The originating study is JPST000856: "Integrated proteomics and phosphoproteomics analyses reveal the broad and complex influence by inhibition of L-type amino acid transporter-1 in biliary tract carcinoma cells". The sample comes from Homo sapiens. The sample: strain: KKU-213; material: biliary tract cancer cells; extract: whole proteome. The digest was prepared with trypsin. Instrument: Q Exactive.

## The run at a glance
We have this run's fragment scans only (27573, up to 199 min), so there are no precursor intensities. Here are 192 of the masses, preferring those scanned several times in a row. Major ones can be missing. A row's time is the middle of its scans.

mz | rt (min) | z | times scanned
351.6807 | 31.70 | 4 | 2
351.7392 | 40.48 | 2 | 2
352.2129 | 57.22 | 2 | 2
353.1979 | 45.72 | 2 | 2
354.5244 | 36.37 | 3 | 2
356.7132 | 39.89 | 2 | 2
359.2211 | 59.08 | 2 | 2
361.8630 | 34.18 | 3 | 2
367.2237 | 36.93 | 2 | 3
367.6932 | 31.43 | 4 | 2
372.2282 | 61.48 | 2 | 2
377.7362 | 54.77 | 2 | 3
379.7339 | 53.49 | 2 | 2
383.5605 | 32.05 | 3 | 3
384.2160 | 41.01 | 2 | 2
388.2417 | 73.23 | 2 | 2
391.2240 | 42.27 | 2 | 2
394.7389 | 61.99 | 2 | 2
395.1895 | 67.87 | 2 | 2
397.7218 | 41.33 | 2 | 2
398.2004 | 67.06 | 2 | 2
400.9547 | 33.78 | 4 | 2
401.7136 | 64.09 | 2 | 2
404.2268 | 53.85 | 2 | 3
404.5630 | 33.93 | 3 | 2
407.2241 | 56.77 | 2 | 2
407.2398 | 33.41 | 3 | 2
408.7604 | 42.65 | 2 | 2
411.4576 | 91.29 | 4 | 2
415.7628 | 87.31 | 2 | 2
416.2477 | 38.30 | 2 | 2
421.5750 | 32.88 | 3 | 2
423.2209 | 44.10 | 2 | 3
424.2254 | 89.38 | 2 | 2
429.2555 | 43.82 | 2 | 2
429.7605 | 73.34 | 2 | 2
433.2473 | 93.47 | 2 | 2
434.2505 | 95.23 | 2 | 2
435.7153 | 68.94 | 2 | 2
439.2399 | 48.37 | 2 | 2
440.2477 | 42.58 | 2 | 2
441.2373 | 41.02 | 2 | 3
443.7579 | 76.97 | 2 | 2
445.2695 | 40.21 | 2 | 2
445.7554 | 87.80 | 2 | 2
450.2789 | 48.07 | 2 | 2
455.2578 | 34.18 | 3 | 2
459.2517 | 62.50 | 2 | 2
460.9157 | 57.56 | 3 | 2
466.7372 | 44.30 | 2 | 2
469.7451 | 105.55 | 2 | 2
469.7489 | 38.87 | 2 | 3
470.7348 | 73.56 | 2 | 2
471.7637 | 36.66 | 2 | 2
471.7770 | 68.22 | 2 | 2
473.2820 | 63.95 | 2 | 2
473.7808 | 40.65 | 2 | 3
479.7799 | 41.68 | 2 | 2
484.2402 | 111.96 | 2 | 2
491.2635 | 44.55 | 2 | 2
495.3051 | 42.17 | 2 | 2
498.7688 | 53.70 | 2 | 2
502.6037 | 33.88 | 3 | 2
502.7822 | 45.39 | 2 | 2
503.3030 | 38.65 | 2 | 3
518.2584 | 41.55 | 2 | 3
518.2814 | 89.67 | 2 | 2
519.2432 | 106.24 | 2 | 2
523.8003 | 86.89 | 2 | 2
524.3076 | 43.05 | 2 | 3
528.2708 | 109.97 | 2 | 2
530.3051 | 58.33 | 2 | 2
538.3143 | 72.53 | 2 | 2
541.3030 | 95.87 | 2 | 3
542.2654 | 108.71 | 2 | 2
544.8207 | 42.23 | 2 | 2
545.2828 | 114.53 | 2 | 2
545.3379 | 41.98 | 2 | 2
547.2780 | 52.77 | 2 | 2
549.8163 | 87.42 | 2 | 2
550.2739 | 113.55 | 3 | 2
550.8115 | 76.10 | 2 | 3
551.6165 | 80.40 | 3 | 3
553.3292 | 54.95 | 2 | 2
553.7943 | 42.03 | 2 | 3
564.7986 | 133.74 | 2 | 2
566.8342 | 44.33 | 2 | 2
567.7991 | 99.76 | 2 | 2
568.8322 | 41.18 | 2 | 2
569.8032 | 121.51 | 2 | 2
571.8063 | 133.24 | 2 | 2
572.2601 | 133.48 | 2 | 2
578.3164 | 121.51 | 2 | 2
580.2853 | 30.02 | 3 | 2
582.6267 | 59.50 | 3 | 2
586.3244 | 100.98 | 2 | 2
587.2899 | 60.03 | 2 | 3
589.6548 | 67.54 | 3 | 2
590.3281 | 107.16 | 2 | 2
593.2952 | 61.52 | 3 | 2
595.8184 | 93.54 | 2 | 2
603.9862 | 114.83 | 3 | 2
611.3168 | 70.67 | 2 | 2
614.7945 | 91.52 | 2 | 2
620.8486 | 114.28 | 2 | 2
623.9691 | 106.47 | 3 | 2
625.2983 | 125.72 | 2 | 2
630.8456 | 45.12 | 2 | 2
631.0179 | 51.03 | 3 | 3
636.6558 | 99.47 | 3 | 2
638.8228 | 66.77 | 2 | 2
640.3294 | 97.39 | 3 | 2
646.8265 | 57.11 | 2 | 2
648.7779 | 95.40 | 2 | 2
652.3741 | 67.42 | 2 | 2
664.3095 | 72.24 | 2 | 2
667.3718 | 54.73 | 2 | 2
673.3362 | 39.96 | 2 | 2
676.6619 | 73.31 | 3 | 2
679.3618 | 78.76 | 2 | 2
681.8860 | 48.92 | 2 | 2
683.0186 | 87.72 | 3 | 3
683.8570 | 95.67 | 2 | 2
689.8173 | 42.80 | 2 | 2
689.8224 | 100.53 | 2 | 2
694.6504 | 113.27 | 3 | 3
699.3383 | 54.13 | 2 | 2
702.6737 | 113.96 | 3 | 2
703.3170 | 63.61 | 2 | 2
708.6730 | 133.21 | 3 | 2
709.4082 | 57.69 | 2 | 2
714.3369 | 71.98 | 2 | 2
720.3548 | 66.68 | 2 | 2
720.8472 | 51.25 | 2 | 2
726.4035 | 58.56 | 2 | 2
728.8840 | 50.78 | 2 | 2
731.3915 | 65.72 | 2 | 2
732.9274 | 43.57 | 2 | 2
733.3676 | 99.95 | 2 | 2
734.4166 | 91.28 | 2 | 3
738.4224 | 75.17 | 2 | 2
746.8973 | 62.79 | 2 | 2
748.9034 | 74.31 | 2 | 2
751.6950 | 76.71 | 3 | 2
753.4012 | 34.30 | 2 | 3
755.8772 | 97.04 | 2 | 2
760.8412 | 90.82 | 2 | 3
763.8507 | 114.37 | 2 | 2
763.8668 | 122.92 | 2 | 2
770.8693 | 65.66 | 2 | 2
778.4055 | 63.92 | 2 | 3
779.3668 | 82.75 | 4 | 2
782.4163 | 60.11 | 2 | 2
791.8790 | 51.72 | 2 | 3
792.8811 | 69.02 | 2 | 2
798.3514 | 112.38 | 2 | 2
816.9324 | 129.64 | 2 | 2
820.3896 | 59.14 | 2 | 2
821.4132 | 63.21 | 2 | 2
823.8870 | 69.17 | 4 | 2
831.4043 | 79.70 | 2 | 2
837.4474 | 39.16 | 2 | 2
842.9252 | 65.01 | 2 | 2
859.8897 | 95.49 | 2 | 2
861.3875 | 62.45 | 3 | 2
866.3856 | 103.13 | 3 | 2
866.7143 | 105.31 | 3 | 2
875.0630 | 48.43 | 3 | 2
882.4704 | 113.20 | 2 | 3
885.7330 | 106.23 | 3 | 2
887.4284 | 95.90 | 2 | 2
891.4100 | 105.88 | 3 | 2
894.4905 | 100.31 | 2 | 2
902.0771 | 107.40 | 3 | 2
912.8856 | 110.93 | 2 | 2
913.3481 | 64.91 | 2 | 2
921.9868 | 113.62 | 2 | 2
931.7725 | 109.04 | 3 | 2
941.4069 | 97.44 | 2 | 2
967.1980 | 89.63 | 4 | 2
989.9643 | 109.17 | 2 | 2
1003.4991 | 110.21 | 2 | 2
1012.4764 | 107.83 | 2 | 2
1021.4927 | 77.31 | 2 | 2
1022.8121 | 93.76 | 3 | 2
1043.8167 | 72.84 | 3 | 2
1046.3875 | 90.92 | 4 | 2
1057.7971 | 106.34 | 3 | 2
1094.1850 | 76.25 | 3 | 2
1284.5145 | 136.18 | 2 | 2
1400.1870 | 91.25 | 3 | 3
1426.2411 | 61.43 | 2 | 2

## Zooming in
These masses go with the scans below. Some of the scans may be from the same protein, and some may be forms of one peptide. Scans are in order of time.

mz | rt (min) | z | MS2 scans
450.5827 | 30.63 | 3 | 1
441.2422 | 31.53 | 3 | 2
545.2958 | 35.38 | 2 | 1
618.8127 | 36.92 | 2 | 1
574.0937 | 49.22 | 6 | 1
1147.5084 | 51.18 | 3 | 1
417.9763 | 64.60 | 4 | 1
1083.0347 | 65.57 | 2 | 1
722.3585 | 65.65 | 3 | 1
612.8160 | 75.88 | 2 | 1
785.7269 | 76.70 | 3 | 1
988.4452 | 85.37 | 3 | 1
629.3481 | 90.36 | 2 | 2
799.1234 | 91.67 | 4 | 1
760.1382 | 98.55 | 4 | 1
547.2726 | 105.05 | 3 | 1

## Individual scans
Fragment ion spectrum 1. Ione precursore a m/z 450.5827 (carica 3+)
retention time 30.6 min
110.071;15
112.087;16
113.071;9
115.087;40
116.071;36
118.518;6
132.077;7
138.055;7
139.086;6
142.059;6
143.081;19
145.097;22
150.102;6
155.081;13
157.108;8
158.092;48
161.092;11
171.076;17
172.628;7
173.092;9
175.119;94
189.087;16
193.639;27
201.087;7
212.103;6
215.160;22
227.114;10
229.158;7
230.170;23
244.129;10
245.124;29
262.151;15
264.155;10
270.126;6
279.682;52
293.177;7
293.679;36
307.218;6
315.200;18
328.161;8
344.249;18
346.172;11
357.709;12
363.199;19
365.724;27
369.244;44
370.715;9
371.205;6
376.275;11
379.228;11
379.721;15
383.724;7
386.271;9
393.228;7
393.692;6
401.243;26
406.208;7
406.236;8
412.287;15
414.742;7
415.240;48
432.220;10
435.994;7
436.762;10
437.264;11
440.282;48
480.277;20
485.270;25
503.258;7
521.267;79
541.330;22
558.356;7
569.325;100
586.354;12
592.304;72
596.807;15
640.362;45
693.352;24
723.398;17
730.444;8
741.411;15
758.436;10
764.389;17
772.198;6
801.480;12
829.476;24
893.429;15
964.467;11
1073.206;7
Rank 1: (tmt)-RAEATAASTSR (prob. 99%)
Fragment assignments: 569.325 = b3-NH3, 175.119 = y1, 521.267 = y5, 592.304 = y6, 158.092 = y1-NH3, 415.240 = b6^2, 440.282 = b2-NH3, 640.362 = b4-NH3, 115.087 = int. AA-CO, 293.679 = b3^2, 245.124 = y2-NH3, 193.639 = b1^2, 485.270 = b8-H2O^2, 693.352 = y7, 829.476 = b6, 230.170 = whole tag, 145.097 = int. AT-CO, 363.199 = y3, 143.081 = int. AA, 171.076 = int. ST-H2O, 764.389 = y8, 189.087 = int. ST, 112.087 = R-NH3 immonium, 262.151 = y2, 741.411 = b5-NH3, 379.721 = b5^2, 893.429 = y9, 155.081 = int. AT-H2O, 586.354 = b3, 801.480 = a6, 346.172 = y3-NH3, 964.467 = y10, 161.092 = int. ST-CO, 758.436 = b5, 244.129 = int. ATA, 432.220 = y4-H2O, 173.092 = int. AT, 370.715 = b5-H2O^2, 386.271 = b1, 157.108 = y1-H2O, 730.444 = a5, 406.236 = b6-H2O^2, 503.258 = y5-H2O, 229.158 = b2^2, 201.087 = int. AE, 558.356 = a3, 371.205 = b5-NH3^2

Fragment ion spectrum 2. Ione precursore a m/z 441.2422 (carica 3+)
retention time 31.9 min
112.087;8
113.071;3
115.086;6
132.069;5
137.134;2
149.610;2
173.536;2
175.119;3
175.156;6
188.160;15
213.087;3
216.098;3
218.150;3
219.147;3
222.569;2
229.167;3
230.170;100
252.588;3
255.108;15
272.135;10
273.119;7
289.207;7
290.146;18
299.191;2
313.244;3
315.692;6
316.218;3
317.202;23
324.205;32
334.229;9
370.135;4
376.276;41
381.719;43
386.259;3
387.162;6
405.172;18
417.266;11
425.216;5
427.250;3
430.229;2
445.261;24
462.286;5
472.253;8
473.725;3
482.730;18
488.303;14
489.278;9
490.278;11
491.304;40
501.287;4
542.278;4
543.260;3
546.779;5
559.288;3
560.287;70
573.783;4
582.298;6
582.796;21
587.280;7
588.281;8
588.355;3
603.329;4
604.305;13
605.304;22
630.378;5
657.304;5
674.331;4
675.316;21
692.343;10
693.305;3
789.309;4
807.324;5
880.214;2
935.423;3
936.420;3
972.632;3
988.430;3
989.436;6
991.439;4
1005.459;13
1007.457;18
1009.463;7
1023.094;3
Rank 1: (tmt)-SQDDRDK(tmt) (prob. 99%)
Fragment assignments: 230.170 = whole tag, 560.287 = b3, 381.719 = y4^2, 376.276 = y1, 491.304 = y2, 324.205 = y3^2, 445.261 = b2, 317.202 = b1, 675.316 = b4, 417.266 = a2, 112.087 = R-NH3 immonium, 289.207 = a1, 387.162 = int. DDR, 315.692 = y3-NH3^2, 630.378 = y3-NH3, 657.304 = b4-H2O, 542.278 = b3-H2O, 543.260 = b3-NH3, 473.725 = b6^2, 427.250 = b2-H2O, 430.229 = y5-H2O^2

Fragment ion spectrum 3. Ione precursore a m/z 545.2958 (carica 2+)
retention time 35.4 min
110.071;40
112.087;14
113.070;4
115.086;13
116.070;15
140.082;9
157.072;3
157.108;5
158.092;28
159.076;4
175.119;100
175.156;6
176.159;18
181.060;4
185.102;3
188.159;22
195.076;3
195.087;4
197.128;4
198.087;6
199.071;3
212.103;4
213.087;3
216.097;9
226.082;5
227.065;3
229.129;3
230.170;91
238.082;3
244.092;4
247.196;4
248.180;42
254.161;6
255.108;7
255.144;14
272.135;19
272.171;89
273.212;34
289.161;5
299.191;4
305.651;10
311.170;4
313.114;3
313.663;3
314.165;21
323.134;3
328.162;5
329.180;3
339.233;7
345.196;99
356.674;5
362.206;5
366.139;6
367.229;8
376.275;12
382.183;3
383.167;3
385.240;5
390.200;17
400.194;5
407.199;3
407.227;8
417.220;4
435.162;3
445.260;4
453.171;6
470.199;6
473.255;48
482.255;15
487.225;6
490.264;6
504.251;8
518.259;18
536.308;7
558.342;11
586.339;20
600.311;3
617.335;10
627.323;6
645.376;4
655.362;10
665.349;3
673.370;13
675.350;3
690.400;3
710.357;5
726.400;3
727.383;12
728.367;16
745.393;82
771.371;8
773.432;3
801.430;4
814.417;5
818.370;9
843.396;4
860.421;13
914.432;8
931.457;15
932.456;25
Rank 1: (tmt)-N(deam)QLSQNR (prob. 99%)
Fragment assignments: 175.119 = y1, 345.196 = b1, 230.170 = whole tag, 745.393 = y6, 473.255 = b2, 158.092 = y1-NH3, 586.339 = b3, 272.135 = y2-NH3, 728.367 = y6-NH3, 112.087 = R-NH3 immonium, 673.370 = b4, 727.383 = y6-H2O, 558.342 = a3, 617.335 = y5, 655.362 = b4-H2O, 504.251 = y4, 487.225 = y4-NH3, 157.108 = y1-H2O, 289.161 = y2, 400.194 = y3-NH3, 445.260 = a2, 645.376 = a4, 311.170 = int. QLS-H2O, 417.220 = y3, 801.430 = b5, 773.432 = a5, 600.311 = y5-NH3, 329.180 = int. QLS

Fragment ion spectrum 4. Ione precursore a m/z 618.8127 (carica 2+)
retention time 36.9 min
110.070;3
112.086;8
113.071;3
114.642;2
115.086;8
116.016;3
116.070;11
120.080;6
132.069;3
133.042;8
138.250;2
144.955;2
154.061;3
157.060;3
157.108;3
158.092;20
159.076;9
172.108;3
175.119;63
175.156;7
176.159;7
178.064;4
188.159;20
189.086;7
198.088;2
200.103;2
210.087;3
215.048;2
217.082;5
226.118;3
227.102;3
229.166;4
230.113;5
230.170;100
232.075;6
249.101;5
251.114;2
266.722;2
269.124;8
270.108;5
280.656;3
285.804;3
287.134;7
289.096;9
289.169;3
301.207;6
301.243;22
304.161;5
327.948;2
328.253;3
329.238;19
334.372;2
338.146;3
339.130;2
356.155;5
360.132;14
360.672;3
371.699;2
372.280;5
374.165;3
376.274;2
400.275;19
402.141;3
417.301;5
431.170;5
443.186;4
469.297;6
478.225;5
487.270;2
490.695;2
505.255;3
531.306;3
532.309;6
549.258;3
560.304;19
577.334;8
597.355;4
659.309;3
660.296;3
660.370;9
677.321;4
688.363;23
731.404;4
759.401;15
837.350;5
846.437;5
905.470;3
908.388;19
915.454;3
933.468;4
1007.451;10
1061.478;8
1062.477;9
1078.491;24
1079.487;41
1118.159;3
Rank 1: (tmt)-VAC(cam)QASSER (prob. 99%)
Fragment assignments: 230.170 = whole tag, 175.119 = y1, 688.363 = b4, 301.243 = a1, 158.092 = y1-NH3, 329.238 = b1, 400.275 = b2, 908.388 = y8, 560.304 = b3, 759.401 = b5, 360.132 = int. AC(cam)Q, 660.370 = a4, 112.086 = R-NH3 immonium, 133.042 = C(cam) immonium, 287.134 = y2-NH3, 532.309 = a3, 846.437 = b6, 304.161 = y2, 478.225 = y4, 837.350 = y7, 431.170 = int. AC(cam)QA, 372.280 = a2, 677.321 = y6, 933.468 = b7, 731.404 = a5, 660.296 = y6-NH3, 374.165 = y3-NH3, 549.258 = y5, 905.470 = a7, 659.309 = y6-H2O, 157.108 = y1-H2O, 915.454 = b7-H2O

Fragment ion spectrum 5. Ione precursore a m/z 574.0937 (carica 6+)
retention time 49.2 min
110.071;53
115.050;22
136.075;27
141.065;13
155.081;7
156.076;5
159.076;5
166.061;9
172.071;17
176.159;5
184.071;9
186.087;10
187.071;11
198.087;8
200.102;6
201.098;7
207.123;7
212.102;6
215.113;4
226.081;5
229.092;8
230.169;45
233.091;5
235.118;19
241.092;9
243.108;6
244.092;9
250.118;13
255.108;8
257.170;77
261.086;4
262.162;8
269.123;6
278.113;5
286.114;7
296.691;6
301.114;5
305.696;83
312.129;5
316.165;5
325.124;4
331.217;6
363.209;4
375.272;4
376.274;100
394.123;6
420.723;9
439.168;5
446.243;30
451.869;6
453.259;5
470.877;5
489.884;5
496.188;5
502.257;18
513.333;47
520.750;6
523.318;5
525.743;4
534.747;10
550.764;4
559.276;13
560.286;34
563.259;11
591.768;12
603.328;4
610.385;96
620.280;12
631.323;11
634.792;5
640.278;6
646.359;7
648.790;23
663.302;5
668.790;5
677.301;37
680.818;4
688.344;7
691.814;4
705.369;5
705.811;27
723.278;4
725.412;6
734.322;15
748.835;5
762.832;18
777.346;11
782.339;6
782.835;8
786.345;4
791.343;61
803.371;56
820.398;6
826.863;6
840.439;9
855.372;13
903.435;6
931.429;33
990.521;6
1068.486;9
Rank 1: (tmt)-TDNAGDQHGGGGGGGGGAGAAGGGGGGENYDDPHK(tmt) (prob. 99%)
Fragment assignments: 376.274 = y1, 610.385 = y3, 305.696 = y3^2, 257.170 = y2^2, 791.343 = b17^2, 803.371 = b6, 110.071 = H immonium, 513.333 = y2, 230.169 = whole tag, 677.301 = b13^2, 560.286 = b3, 931.429 = b7, 446.243 = b2, 136.075 = Y immonium, 705.811 = b14^2, 648.790 = b12^2, 115.050 = int. GG, 235.118 = int. PH, 502.257 = y6^2, 762.832 = b16^2, 172.071 = int. GGG, 734.322 = b15^2, 855.372 = b19^2, 559.276 = y7^2, 250.118 = int. NY-CO, 620.280 = b11^2, 591.768 = b10^2, 563.259 = b9^2, 631.323 = b4, 187.071 = int. GE, 534.747 = b8^2, 186.087 = int. NA, 420.723 = y5^2, 840.439 = y5, 1068.486 = b8, 244.092 = int. DQ, 229.092 = int. GGGG, 782.835 = b17-NH3^2, 207.123 = int. PH-CO, 688.344 = b5, 331.217 = b1, 826.863 = b18^2, 903.435 = a7, 640.278 = b12-NH3^2, 725.412 = y4, 200.102 = int. AGA, 394.123 = int. YDD, 782.339 = b17-H2O^2, 243.108 = int. NAG, 301.114 = int. DNA, 668.790 = b13-NH3^2, 159.076 = int. GE-CO, 278.113 = int. NY, 363.209 = y4^2, 550.764 = y7-NH3^2, 525.743 = b8-H2O^2, 680.818 = y10^2, 603.328 = a4, 786.345 = b6-NH3

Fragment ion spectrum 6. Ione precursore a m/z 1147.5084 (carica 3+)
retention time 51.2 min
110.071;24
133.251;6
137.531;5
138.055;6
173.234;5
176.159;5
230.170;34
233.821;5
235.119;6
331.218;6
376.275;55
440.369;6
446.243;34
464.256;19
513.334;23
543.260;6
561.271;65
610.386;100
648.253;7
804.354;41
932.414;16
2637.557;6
Against scan 5, this peptide measures about 0.98 Da heavier. Shared peaks include that scan's b1, b2, y1, y2 and y3. Moved by the same mass: that scan's b3 to 561.271, b6 to 804.354, b7 to 932.414.
Rank 1: (tmt)-TDN(deam)AGDQHGGGGGGGGGAGAAGGGGGGENYDDPHK(tmt) (prob. 60%)
Fragment assignments: 610.386 = y3, 561.271 = b3, 376.275 = y1, 804.354 = b6, 230.170 = whole tag, 446.243 = b2, 110.071 = H immonium, 513.334 = y2, 932.414 = b7, 543.260 = b3-H2O, 331.218 = b1, 235.119 = int. PH

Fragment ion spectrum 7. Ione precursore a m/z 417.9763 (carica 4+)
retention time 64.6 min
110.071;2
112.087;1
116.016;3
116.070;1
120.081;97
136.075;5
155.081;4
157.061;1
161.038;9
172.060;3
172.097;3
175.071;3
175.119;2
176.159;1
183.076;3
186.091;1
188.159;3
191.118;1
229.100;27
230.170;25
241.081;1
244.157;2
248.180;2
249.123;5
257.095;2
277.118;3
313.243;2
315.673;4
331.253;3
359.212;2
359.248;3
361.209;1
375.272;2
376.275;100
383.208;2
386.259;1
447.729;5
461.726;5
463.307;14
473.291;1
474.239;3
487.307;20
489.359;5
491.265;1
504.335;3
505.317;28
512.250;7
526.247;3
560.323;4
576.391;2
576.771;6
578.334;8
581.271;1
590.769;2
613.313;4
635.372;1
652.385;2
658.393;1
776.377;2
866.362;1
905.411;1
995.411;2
Rank 1: (tmt)-EDRYEEEIK(tmt) (prob. 99%)
Fragment assignments: 376.275 = y1, 230.170 = whole tag, 489.359 = y2, 461.726 = b5^2, 136.075 = Y immonium, 315.673 = b3^2, 613.313 = b3-NH3, 359.248 = y1-NH3, 526.247 = b6^2, 474.239 = b2, 776.377 = b4-NH3, 359.212 = b1, 590.769 = b7^2, 905.411 = b5-NH3, 112.087 = R-NH3 immonium

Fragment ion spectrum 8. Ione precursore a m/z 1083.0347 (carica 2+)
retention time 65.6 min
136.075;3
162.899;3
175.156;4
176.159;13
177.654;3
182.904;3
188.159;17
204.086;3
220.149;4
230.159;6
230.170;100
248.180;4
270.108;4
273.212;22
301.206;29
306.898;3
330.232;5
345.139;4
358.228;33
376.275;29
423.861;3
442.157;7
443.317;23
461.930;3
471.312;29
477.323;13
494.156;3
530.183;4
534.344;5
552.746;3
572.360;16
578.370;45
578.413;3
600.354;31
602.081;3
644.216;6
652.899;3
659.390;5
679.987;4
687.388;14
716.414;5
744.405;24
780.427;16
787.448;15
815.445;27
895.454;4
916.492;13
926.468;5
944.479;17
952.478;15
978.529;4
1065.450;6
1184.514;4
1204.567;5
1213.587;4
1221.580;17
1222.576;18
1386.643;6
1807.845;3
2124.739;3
Rank 1: (tmt)-AGLESGAEPGDGDSDTTK(tmt) (prob. 99%)
Fragment assignments: 230.170 = whole tag, 578.370 = y3, 358.228 = b2, 600.354 = b4, 376.275 = y1, 471.312 = b3, 301.206 = b1, 815.445 = b7, 744.405 = b6, 443.317 = a3, 273.212 = a1, 1222.576 = y10 13C, 944.479 = b8, 1221.580 = y10, 780.427 = y5, 572.360 = a4, 952.478 = y7, 787.448 = a7, 687.388 = b5, 916.492 = a8, 477.323 = y2, 442.157 = int. PGDGD, 659.390 = a5, 716.414 = a6, 330.232 = a2, 926.468 = b8-H2O, 895.454 = y6, 1213.587 = b11, 345.139 = int. ESGA, 270.108 = int. PGD, 1807.845 = y16

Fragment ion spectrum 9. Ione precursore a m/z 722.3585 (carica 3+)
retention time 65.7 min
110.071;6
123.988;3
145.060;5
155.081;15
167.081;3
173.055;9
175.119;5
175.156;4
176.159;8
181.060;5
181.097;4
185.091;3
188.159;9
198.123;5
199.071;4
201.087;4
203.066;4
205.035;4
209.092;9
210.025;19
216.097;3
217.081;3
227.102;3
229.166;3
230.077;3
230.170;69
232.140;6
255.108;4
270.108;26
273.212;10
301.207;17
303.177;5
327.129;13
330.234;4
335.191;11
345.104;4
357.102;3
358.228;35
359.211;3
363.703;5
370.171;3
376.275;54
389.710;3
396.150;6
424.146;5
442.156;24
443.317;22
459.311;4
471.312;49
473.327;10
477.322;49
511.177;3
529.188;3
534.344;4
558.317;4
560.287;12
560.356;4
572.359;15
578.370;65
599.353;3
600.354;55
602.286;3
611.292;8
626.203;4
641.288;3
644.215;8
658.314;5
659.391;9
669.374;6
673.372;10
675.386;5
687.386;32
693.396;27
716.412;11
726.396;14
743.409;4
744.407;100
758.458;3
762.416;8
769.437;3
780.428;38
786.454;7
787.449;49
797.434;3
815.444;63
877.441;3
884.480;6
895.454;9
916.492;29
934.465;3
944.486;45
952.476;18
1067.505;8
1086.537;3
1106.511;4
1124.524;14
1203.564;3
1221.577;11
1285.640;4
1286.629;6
The same neutral mass as scan 8, at another charge and at about the same time. Recurring here: scan 8's b8, y1, y2, y3, y5, y6, y7 and y10.
Rank 1: (tmt)-AGLESGAEPGDGDSDTTK(tmt) (prob. 99%)
Fragment assignments: 744.407 = b6, 230.170 = whole tag, 578.370 = y3, 815.444 = b7, 600.354 = b4, 376.275 = y1, 471.312 = b3, 787.449 = a7, 477.322 = y2, 944.486 = b8, 780.428 = y5, 358.228 = b2, 687.386 = b5, 916.492 = a8, 693.396 = y4, 270.108 = int. PGD, 442.156 = int. PGDGD, 443.317 = a3, 952.476 = y7, 301.207 = b1, 572.359 = a4, 155.081 = int. PG, 1124.524 = y9, 726.396 = b6-H2O, 327.129 = int. PGDG, 716.412 = a6, 1221.577 = y10, 273.212 = a1, 209.092 = int. EP-H2O, 173.055 = int. GD, 895.454 = y6, 659.391 = a5, 762.416 = y5-H2O, 1067.505 = y8, 611.292 = y10^2, 669.374 = b5-H2O, 145.060 = int. SG, 675.386 = y4-H2O, 199.071 = int. ES-H2O, 201.087 = int. AE, 203.066 = int. DS, 345.104 = int. GDGD, 330.234 = a2, 459.311 = y2-H2O, 1106.511 = y9-H2O, 560.356 = y3-H2O, 934.465 = y7-H2O, 230.077 = int. GDG, 602.286 = y10-H2O^2, 529.188 = int. PGDGDS, 1203.564 = y10-H2O, 216.097 = int. SGA, 877.441 = y6-H2O, 227.102 = int. EP, 217.081 = int. ES, 797.434 = b7-H2O

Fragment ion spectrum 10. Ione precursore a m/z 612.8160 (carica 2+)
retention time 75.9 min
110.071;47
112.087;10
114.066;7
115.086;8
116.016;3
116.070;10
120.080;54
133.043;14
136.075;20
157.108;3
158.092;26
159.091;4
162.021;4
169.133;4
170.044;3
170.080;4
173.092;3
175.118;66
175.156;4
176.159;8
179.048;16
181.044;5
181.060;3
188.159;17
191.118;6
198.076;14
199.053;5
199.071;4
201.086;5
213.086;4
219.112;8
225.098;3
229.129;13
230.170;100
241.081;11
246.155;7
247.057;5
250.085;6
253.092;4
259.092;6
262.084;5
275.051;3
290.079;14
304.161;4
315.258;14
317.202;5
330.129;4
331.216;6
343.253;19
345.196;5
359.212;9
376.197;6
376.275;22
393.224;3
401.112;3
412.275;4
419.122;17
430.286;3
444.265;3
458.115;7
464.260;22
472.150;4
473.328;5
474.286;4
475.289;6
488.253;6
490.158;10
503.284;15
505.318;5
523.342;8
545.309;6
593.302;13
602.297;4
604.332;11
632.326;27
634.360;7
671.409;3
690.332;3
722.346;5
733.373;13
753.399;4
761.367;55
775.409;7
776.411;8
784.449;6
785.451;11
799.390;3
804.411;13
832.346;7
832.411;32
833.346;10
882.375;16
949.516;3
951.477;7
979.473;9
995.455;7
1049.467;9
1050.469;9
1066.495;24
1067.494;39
Rank 1: (tmt)-IC(cam)EEAFAR (prob. 99%)
Fragment assignments: 230.170 = whole tag, 175.118 = y1, 761.367 = b4, 120.080 = F immonium, 832.411 = b5, 632.326 = b3, 158.092 = y1-NH3, 464.260 = y4, 343.253 = b1, 419.122 = int. C(cam)EE, 882.375 = y7, 503.284 = b2, 315.258 = a1, 133.043 = C(cam) immonium, 733.373 = a4, 229.129 = y2-NH3, 804.411 = a5, 593.302 = y5, 604.332 = a3, 112.087 = R-NH3 immonium, 490.158 = int. C(cam)EEA, 979.473 = b6, 246.155 = y2, 951.477 = a6, 376.197 = y3-NH3, 475.289 = a2, 722.346 = y6, 330.129 = int. EEA, 393.224 = y3, 401.112 = int. C(cam)EE-H2O, 157.108 = y1-H2O

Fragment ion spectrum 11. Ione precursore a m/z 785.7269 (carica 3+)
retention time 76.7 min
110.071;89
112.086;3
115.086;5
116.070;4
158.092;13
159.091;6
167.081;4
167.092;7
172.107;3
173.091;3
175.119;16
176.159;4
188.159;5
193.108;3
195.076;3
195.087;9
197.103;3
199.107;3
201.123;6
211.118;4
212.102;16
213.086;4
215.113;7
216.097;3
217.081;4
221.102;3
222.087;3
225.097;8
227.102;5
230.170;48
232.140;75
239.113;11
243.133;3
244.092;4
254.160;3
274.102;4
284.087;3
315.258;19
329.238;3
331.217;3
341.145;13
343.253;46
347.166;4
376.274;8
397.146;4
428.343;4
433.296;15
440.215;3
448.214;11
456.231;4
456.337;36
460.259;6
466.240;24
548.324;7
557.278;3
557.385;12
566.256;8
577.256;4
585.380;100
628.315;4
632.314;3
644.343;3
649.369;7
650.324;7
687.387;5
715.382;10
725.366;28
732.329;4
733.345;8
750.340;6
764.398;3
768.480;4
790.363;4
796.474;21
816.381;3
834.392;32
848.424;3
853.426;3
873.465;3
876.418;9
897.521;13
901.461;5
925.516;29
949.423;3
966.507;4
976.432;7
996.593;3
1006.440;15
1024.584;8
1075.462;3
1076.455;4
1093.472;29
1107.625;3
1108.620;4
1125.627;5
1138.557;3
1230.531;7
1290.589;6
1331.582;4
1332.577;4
Rank 1: (tmt)-IIEPNEVTHSGDTGVETDGR (prob. 99%)
Fragment assignments: 585.380 = b3, 110.071 = H immonium, 232.140 = y2, 230.170 = whole tag, 343.253 = b1, 456.337 = b2, 834.392 = y8, 1093.472 = y11, 925.516 = b6, 796.474 = b5, 315.258 = a1, 212.102 = int. PN, 175.119 = y1, 1006.440 = y10, 341.145 = int. EPN, 158.092 = y1-NH3, 897.521 = a6, 557.385 = a3, 239.113 = int. TH, 448.214 = y4, 733.345 = y7, 225.097 = int. HS, 1024.584 = b7, 1230.531 = y12, 215.113 = y2-NH3, 201.123 = int. VT, 227.102 = int. EP, 1125.627 = b8, 1332.577 = y13 13C, 1331.582 = y13, 428.343 = a2, 347.166 = y3, 217.081 = int. DT, 211.118 = int. TH-CO, 274.102 = int. GDT, 244.092 = int. NE, 577.256 = y5, 1108.620 = b8-H2O 13C, 1076.455 = y11-NH3, 768.480 = a5, 397.146 = int. HSGD, 1107.625 = b8-H2O, 199.107 = int. EP-CO, 112.086 = R-NH3 immonium, 243.133 = int. IE, 221.102 = int. TH-H2O, 440.215 = int. PNEV, 1075.462 = y11-H2O, 216.097 = y4-NH3^2, 197.103 = int. HS-CO, 949.423 = y9, 816.381 = y8-H2O, 996.593 = a7

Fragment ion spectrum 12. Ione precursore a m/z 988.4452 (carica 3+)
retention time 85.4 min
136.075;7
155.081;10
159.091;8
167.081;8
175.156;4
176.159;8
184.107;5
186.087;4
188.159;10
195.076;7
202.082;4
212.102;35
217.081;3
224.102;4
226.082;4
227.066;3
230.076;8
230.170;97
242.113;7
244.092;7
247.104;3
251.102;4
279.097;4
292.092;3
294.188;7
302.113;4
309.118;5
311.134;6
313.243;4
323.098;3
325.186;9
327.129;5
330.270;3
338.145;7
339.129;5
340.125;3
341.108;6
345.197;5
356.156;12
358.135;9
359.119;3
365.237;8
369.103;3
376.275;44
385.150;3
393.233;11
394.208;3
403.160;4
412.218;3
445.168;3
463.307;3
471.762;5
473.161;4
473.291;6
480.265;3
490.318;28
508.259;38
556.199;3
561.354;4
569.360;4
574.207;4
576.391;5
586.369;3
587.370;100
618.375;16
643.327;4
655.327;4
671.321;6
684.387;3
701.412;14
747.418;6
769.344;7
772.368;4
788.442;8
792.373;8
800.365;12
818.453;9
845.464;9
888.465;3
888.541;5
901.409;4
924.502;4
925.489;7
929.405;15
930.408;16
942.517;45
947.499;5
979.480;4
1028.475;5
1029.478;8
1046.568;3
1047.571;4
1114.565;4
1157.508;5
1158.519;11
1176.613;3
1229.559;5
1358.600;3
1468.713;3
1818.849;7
Rank 1: NDQDTWDYTNPNLSGQGDPGSNPNK(tmt) (prob. 99%)
Fragment assignments: 587.370 = y3, 230.170 = whole tag, 942.517 = y7, 376.275 = y1, 490.318 = y2, 701.412 = y4, 356.156 = int. PGSN, 325.186 = int. PNL, 358.135 = b3, 845.464 = y6, 230.076 = b2, 788.442 = y5, 159.091 = W immonium, 136.075 = Y immonium, 294.188 = y3^2, 925.489 = y7-NH3, 242.113 = int. PGS, 473.291 = y2-NH3, 341.108 = b3-NH3, 471.762 = y7^2, 327.129 = int. GDPG, 574.207 = b5, 224.102 = int. PGS-H2O, 473.161 = b4, 1114.565 = y9, 202.082 = a2, 569.360 = y3-H2O, 403.160 = int. DTW, 924.502 = y7-H2O, 684.387 = y4-NH3, 359.119 = int. DQD, 412.218 = int. PNLS, 445.168 = a4, 385.150 = int. DTW-H2O, 556.199 = b5-H2O, 340.125 = b3-H2O

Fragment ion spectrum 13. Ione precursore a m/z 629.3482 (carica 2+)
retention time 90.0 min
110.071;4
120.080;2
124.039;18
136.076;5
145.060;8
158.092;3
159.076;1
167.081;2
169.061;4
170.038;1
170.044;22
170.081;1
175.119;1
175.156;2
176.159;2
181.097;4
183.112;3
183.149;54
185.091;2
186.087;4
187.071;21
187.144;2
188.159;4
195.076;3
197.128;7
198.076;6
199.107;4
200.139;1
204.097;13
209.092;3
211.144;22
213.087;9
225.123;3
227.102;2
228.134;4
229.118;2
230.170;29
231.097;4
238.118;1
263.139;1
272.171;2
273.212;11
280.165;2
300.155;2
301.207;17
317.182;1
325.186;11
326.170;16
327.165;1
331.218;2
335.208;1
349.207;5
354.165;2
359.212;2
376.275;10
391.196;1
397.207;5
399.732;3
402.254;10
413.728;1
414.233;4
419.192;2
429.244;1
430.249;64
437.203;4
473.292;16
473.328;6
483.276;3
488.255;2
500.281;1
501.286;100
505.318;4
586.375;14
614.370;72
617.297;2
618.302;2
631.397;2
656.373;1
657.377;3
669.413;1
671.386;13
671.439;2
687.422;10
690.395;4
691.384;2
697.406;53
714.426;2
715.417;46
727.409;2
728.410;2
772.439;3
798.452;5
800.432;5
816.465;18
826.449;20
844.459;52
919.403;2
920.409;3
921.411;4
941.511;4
Rank 1: (tmt)-AEALTEPLNA (prob. 99%)
Fragment assignments: 501.286 = b3, 614.370 = b4, 430.249 = b2, 183.149 = int. PL-CO, 697.406 = b5-H2O, 844.459 = b6, 715.417 = b5, 230.170 = whole tag, 211.144 = int. PL, 187.071 = y2-NH3, 826.449 = b6-H2O, 816.465 = a6, 301.207 = b1, 473.292 = a3, 586.375 = a4, 204.097 = y2, 325.186 = int. PLN, 273.212 = a1, 687.422 = a5, 402.254 = a2, 213.087 = int. TE-H2O, 397.207 = y4-NH3, 231.097 = int. TE, 941.511 = b7, 414.233 = y4, 186.087 = y2-H2O, 199.107 = int. EP-CO, 228.134 = int. LN, 209.092 = int. EP-H2O, 483.276 = b3-H2O, 227.102 = int. EP, 300.155 = y3-NH3, 317.182 = y3, 200.139 = int. LN-CO

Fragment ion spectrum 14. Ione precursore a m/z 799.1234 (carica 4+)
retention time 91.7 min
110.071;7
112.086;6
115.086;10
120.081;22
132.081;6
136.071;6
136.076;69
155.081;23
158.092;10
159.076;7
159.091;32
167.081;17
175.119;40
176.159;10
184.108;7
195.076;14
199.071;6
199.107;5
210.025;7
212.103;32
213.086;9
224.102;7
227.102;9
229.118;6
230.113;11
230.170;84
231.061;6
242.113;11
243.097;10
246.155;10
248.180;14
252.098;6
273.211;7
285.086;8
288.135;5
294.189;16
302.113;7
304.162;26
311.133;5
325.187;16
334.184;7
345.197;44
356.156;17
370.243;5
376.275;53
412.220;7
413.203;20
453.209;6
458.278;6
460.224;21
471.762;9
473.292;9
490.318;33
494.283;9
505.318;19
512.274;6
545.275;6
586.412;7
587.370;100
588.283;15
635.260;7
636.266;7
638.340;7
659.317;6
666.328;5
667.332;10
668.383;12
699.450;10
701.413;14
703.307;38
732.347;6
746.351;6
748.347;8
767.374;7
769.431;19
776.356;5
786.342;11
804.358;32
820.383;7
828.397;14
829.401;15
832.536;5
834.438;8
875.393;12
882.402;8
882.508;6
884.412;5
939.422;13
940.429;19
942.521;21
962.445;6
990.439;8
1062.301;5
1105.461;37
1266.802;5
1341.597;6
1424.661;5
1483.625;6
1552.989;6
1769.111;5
Compared with scan 12, this peptide measures about 230.15 Da heavier. Shared peaks include that scan's y1, y2, y3, y3^2, y4, y7 and y7^2. Shifted by that mass: scan 12's b2 to 460.224, b3 to 588.283, b4 to 703.307, b5 to 804.358.
Rank 1: (tmt)-N(deam)DQDTWDYTNPNLSGQGDPGSNPNK(tmt) (prob. 99%)
Fragment assignments: 587.370 = y3, 230.170 = whole tag, 136.076 = Y immonium, 376.275 = y1, 345.197 = b1, 703.307 = b4, 1105.461 = b7, 490.318 = y2, 804.358 = b5, 159.091 = W immonium, 460.224 = b2, 942.521 = y7, 356.156 = int. PGSN, 294.189 = y3^2, 325.187 = int. PNL, 588.283 = b3, 701.413 = y4, 242.113 = int. PGS, 786.342 = b5-H2O, 471.762 = y7^2, 473.292 = y2-NH3, 990.439 = b6, 412.220 = int. PNLS, 224.102 = int. PGS-H2O, 962.445 = a6, 1483.625 = b10, 453.209 = int. PGSNP, 776.356 = a5

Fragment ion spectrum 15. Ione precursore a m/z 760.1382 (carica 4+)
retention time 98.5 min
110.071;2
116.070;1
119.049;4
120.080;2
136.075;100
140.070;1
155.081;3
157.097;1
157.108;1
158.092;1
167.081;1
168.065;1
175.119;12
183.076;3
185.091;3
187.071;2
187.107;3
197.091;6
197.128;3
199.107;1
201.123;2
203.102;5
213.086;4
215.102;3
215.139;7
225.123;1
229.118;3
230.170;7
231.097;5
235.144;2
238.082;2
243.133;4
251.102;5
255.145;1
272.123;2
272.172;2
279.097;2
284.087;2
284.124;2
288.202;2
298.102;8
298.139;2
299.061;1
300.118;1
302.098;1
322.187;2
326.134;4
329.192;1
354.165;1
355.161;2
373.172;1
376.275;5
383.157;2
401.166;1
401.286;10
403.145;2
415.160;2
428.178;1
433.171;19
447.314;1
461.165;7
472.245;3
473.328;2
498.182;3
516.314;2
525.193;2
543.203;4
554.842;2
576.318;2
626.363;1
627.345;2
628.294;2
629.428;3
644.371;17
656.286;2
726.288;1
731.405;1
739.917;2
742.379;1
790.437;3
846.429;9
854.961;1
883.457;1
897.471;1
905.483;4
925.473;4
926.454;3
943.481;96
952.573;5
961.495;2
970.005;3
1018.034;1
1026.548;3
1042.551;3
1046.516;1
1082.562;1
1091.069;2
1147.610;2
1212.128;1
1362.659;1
Rank 1: (ac)-ATEGDVELELETETSGPERPPEK(tmt)PR (prob. 99%)
Fragment assignments: 175.119 = y1, 230.170 = whole tag, 197.091 = b2-H2O, 952.573 = y6, 905.483 = y14^2, 326.134 = b3-H2O, 215.102 = b2, 187.107 = a2, 970.005 = y15^2, 1026.548 = y16^2, 790.437 = y12^2, 498.182 = b5-H2O, 629.428 = y3, 739.917 = y11^2, 1147.610 = y18^2, 554.842 = y7^2, 383.157 = b4-H2O, 272.172 = y2, 961.495 = y15-NH3^2, 1091.069 = y17^2, 401.166 = b4, 158.092 = y1-NH3, 854.961 = y13^2, 731.405 = y11-NH3^2, 1082.562 = y17-NH3^2, 255.145 = y2-NH3, 157.108 = y1-H2O, 1212.128 = y19^2, 373.172 = a4, 726.288 = b7-H2O, 1018.034 = y16-NH3^2

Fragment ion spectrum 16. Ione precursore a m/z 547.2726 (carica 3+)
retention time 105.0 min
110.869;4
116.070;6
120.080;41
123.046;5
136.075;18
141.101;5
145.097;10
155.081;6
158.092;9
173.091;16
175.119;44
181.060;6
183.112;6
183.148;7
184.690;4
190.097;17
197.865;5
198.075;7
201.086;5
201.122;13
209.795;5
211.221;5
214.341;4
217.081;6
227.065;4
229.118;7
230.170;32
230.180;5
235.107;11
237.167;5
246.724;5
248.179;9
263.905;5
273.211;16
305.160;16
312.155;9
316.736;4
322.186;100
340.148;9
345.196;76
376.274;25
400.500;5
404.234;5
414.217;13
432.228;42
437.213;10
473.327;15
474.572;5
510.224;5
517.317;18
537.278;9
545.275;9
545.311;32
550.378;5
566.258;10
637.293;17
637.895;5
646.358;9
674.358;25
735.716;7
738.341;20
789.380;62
Rank 1: (tmt)-N(deam)SLEDLTAEDFR (prob. 99%)
Fragment assignments: 322.186 = y2, 345.196 = b1, 789.380 = b5, 175.119 = y1, 432.228 = b2, 120.080 = F immonium, 545.311 = b3, 230.170 = whole tag, 674.358 = b4, 738.341 = y6, 517.317 = a3, 637.293 = y5, 305.160 = y2-NH3, 173.091 = int. TA, 414.217 = b2-H2O, 201.122 = int. SL, 566.258 = y4, 437.213 = y3, 145.097 = int. TA-CO, 646.358 = a4, 158.092 = y1-NH3, 229.118 = int. DL, 155.081 = int. TA-H2O, 183.112 = int. SL-H2O, 201.086 = int. AE, 404.234 = a2

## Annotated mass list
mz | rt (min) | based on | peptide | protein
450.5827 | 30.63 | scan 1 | (tmt)-RAEATAASTSR | SNAP29
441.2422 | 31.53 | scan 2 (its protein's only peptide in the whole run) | (tmt)-SQDDRDK(tmt) | ATP1B3 (rests on one peptide)
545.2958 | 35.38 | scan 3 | (tmt)-N(deam)QLSQNR | MTA2
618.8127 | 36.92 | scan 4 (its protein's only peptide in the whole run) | (tmt)-VAC(cam)QASSER | MYO19 (rests on one peptide)
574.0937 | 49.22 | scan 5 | (tmt)-TDNAGDQHGGGGGGGGGAGAAGGGGGGENYDDPHK(tmt) | HNRNPL
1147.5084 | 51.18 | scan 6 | (tmt)-TDN(deam)AGDQHGGGGGGGGGAGAAGGGGGGENYDDPHK(tmt) (uncertain) | HNRNPL, if the peptide is right
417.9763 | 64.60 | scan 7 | (tmt)-EDRYEEEIK(tmt) | TPM1
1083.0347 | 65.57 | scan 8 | (tmt)-AGLESGAEPGDGDSDTTK(tmt) | DKC1
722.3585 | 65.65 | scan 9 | (tmt)-AGLESGAEPGDGDSDTTK(tmt) | DKC1
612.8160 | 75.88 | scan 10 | (tmt)-IC(cam)EEAFAR | OGDH
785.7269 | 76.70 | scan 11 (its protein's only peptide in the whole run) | (tmt)-IIEPNEVTHSGDTGVETDGR | XPNPEP1 (rests on one peptide)
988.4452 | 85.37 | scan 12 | NDQDTWDYTNPNLSGQGDPGSNPNK(tmt) | HNRNPL
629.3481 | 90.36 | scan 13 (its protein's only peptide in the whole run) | (tmt)-AEALTEPLNA | CMTM6 (rests on one peptide)
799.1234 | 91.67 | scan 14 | (tmt)-N(deam)DQDTWDYTNPNLSGQGDPGSNPNK(tmt) | HNRNPL
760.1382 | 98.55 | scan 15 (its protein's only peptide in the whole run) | (ac)-ATEGDVELELETETSGPERPPEK(tmt)PR | HYPK (rests on one peptide)
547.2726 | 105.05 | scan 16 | (tmt)-N(deam)SLEDLTAEDFR | UBR5

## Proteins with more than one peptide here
- Scans 5, 12 and 14: 2 peptides of Heterogeneous nuclear ribonucleoprotein L (HNRNPL, P14866). These scans cover residues 63-97 and 278-302 of its 589 residues. Scan 6 may belong here too.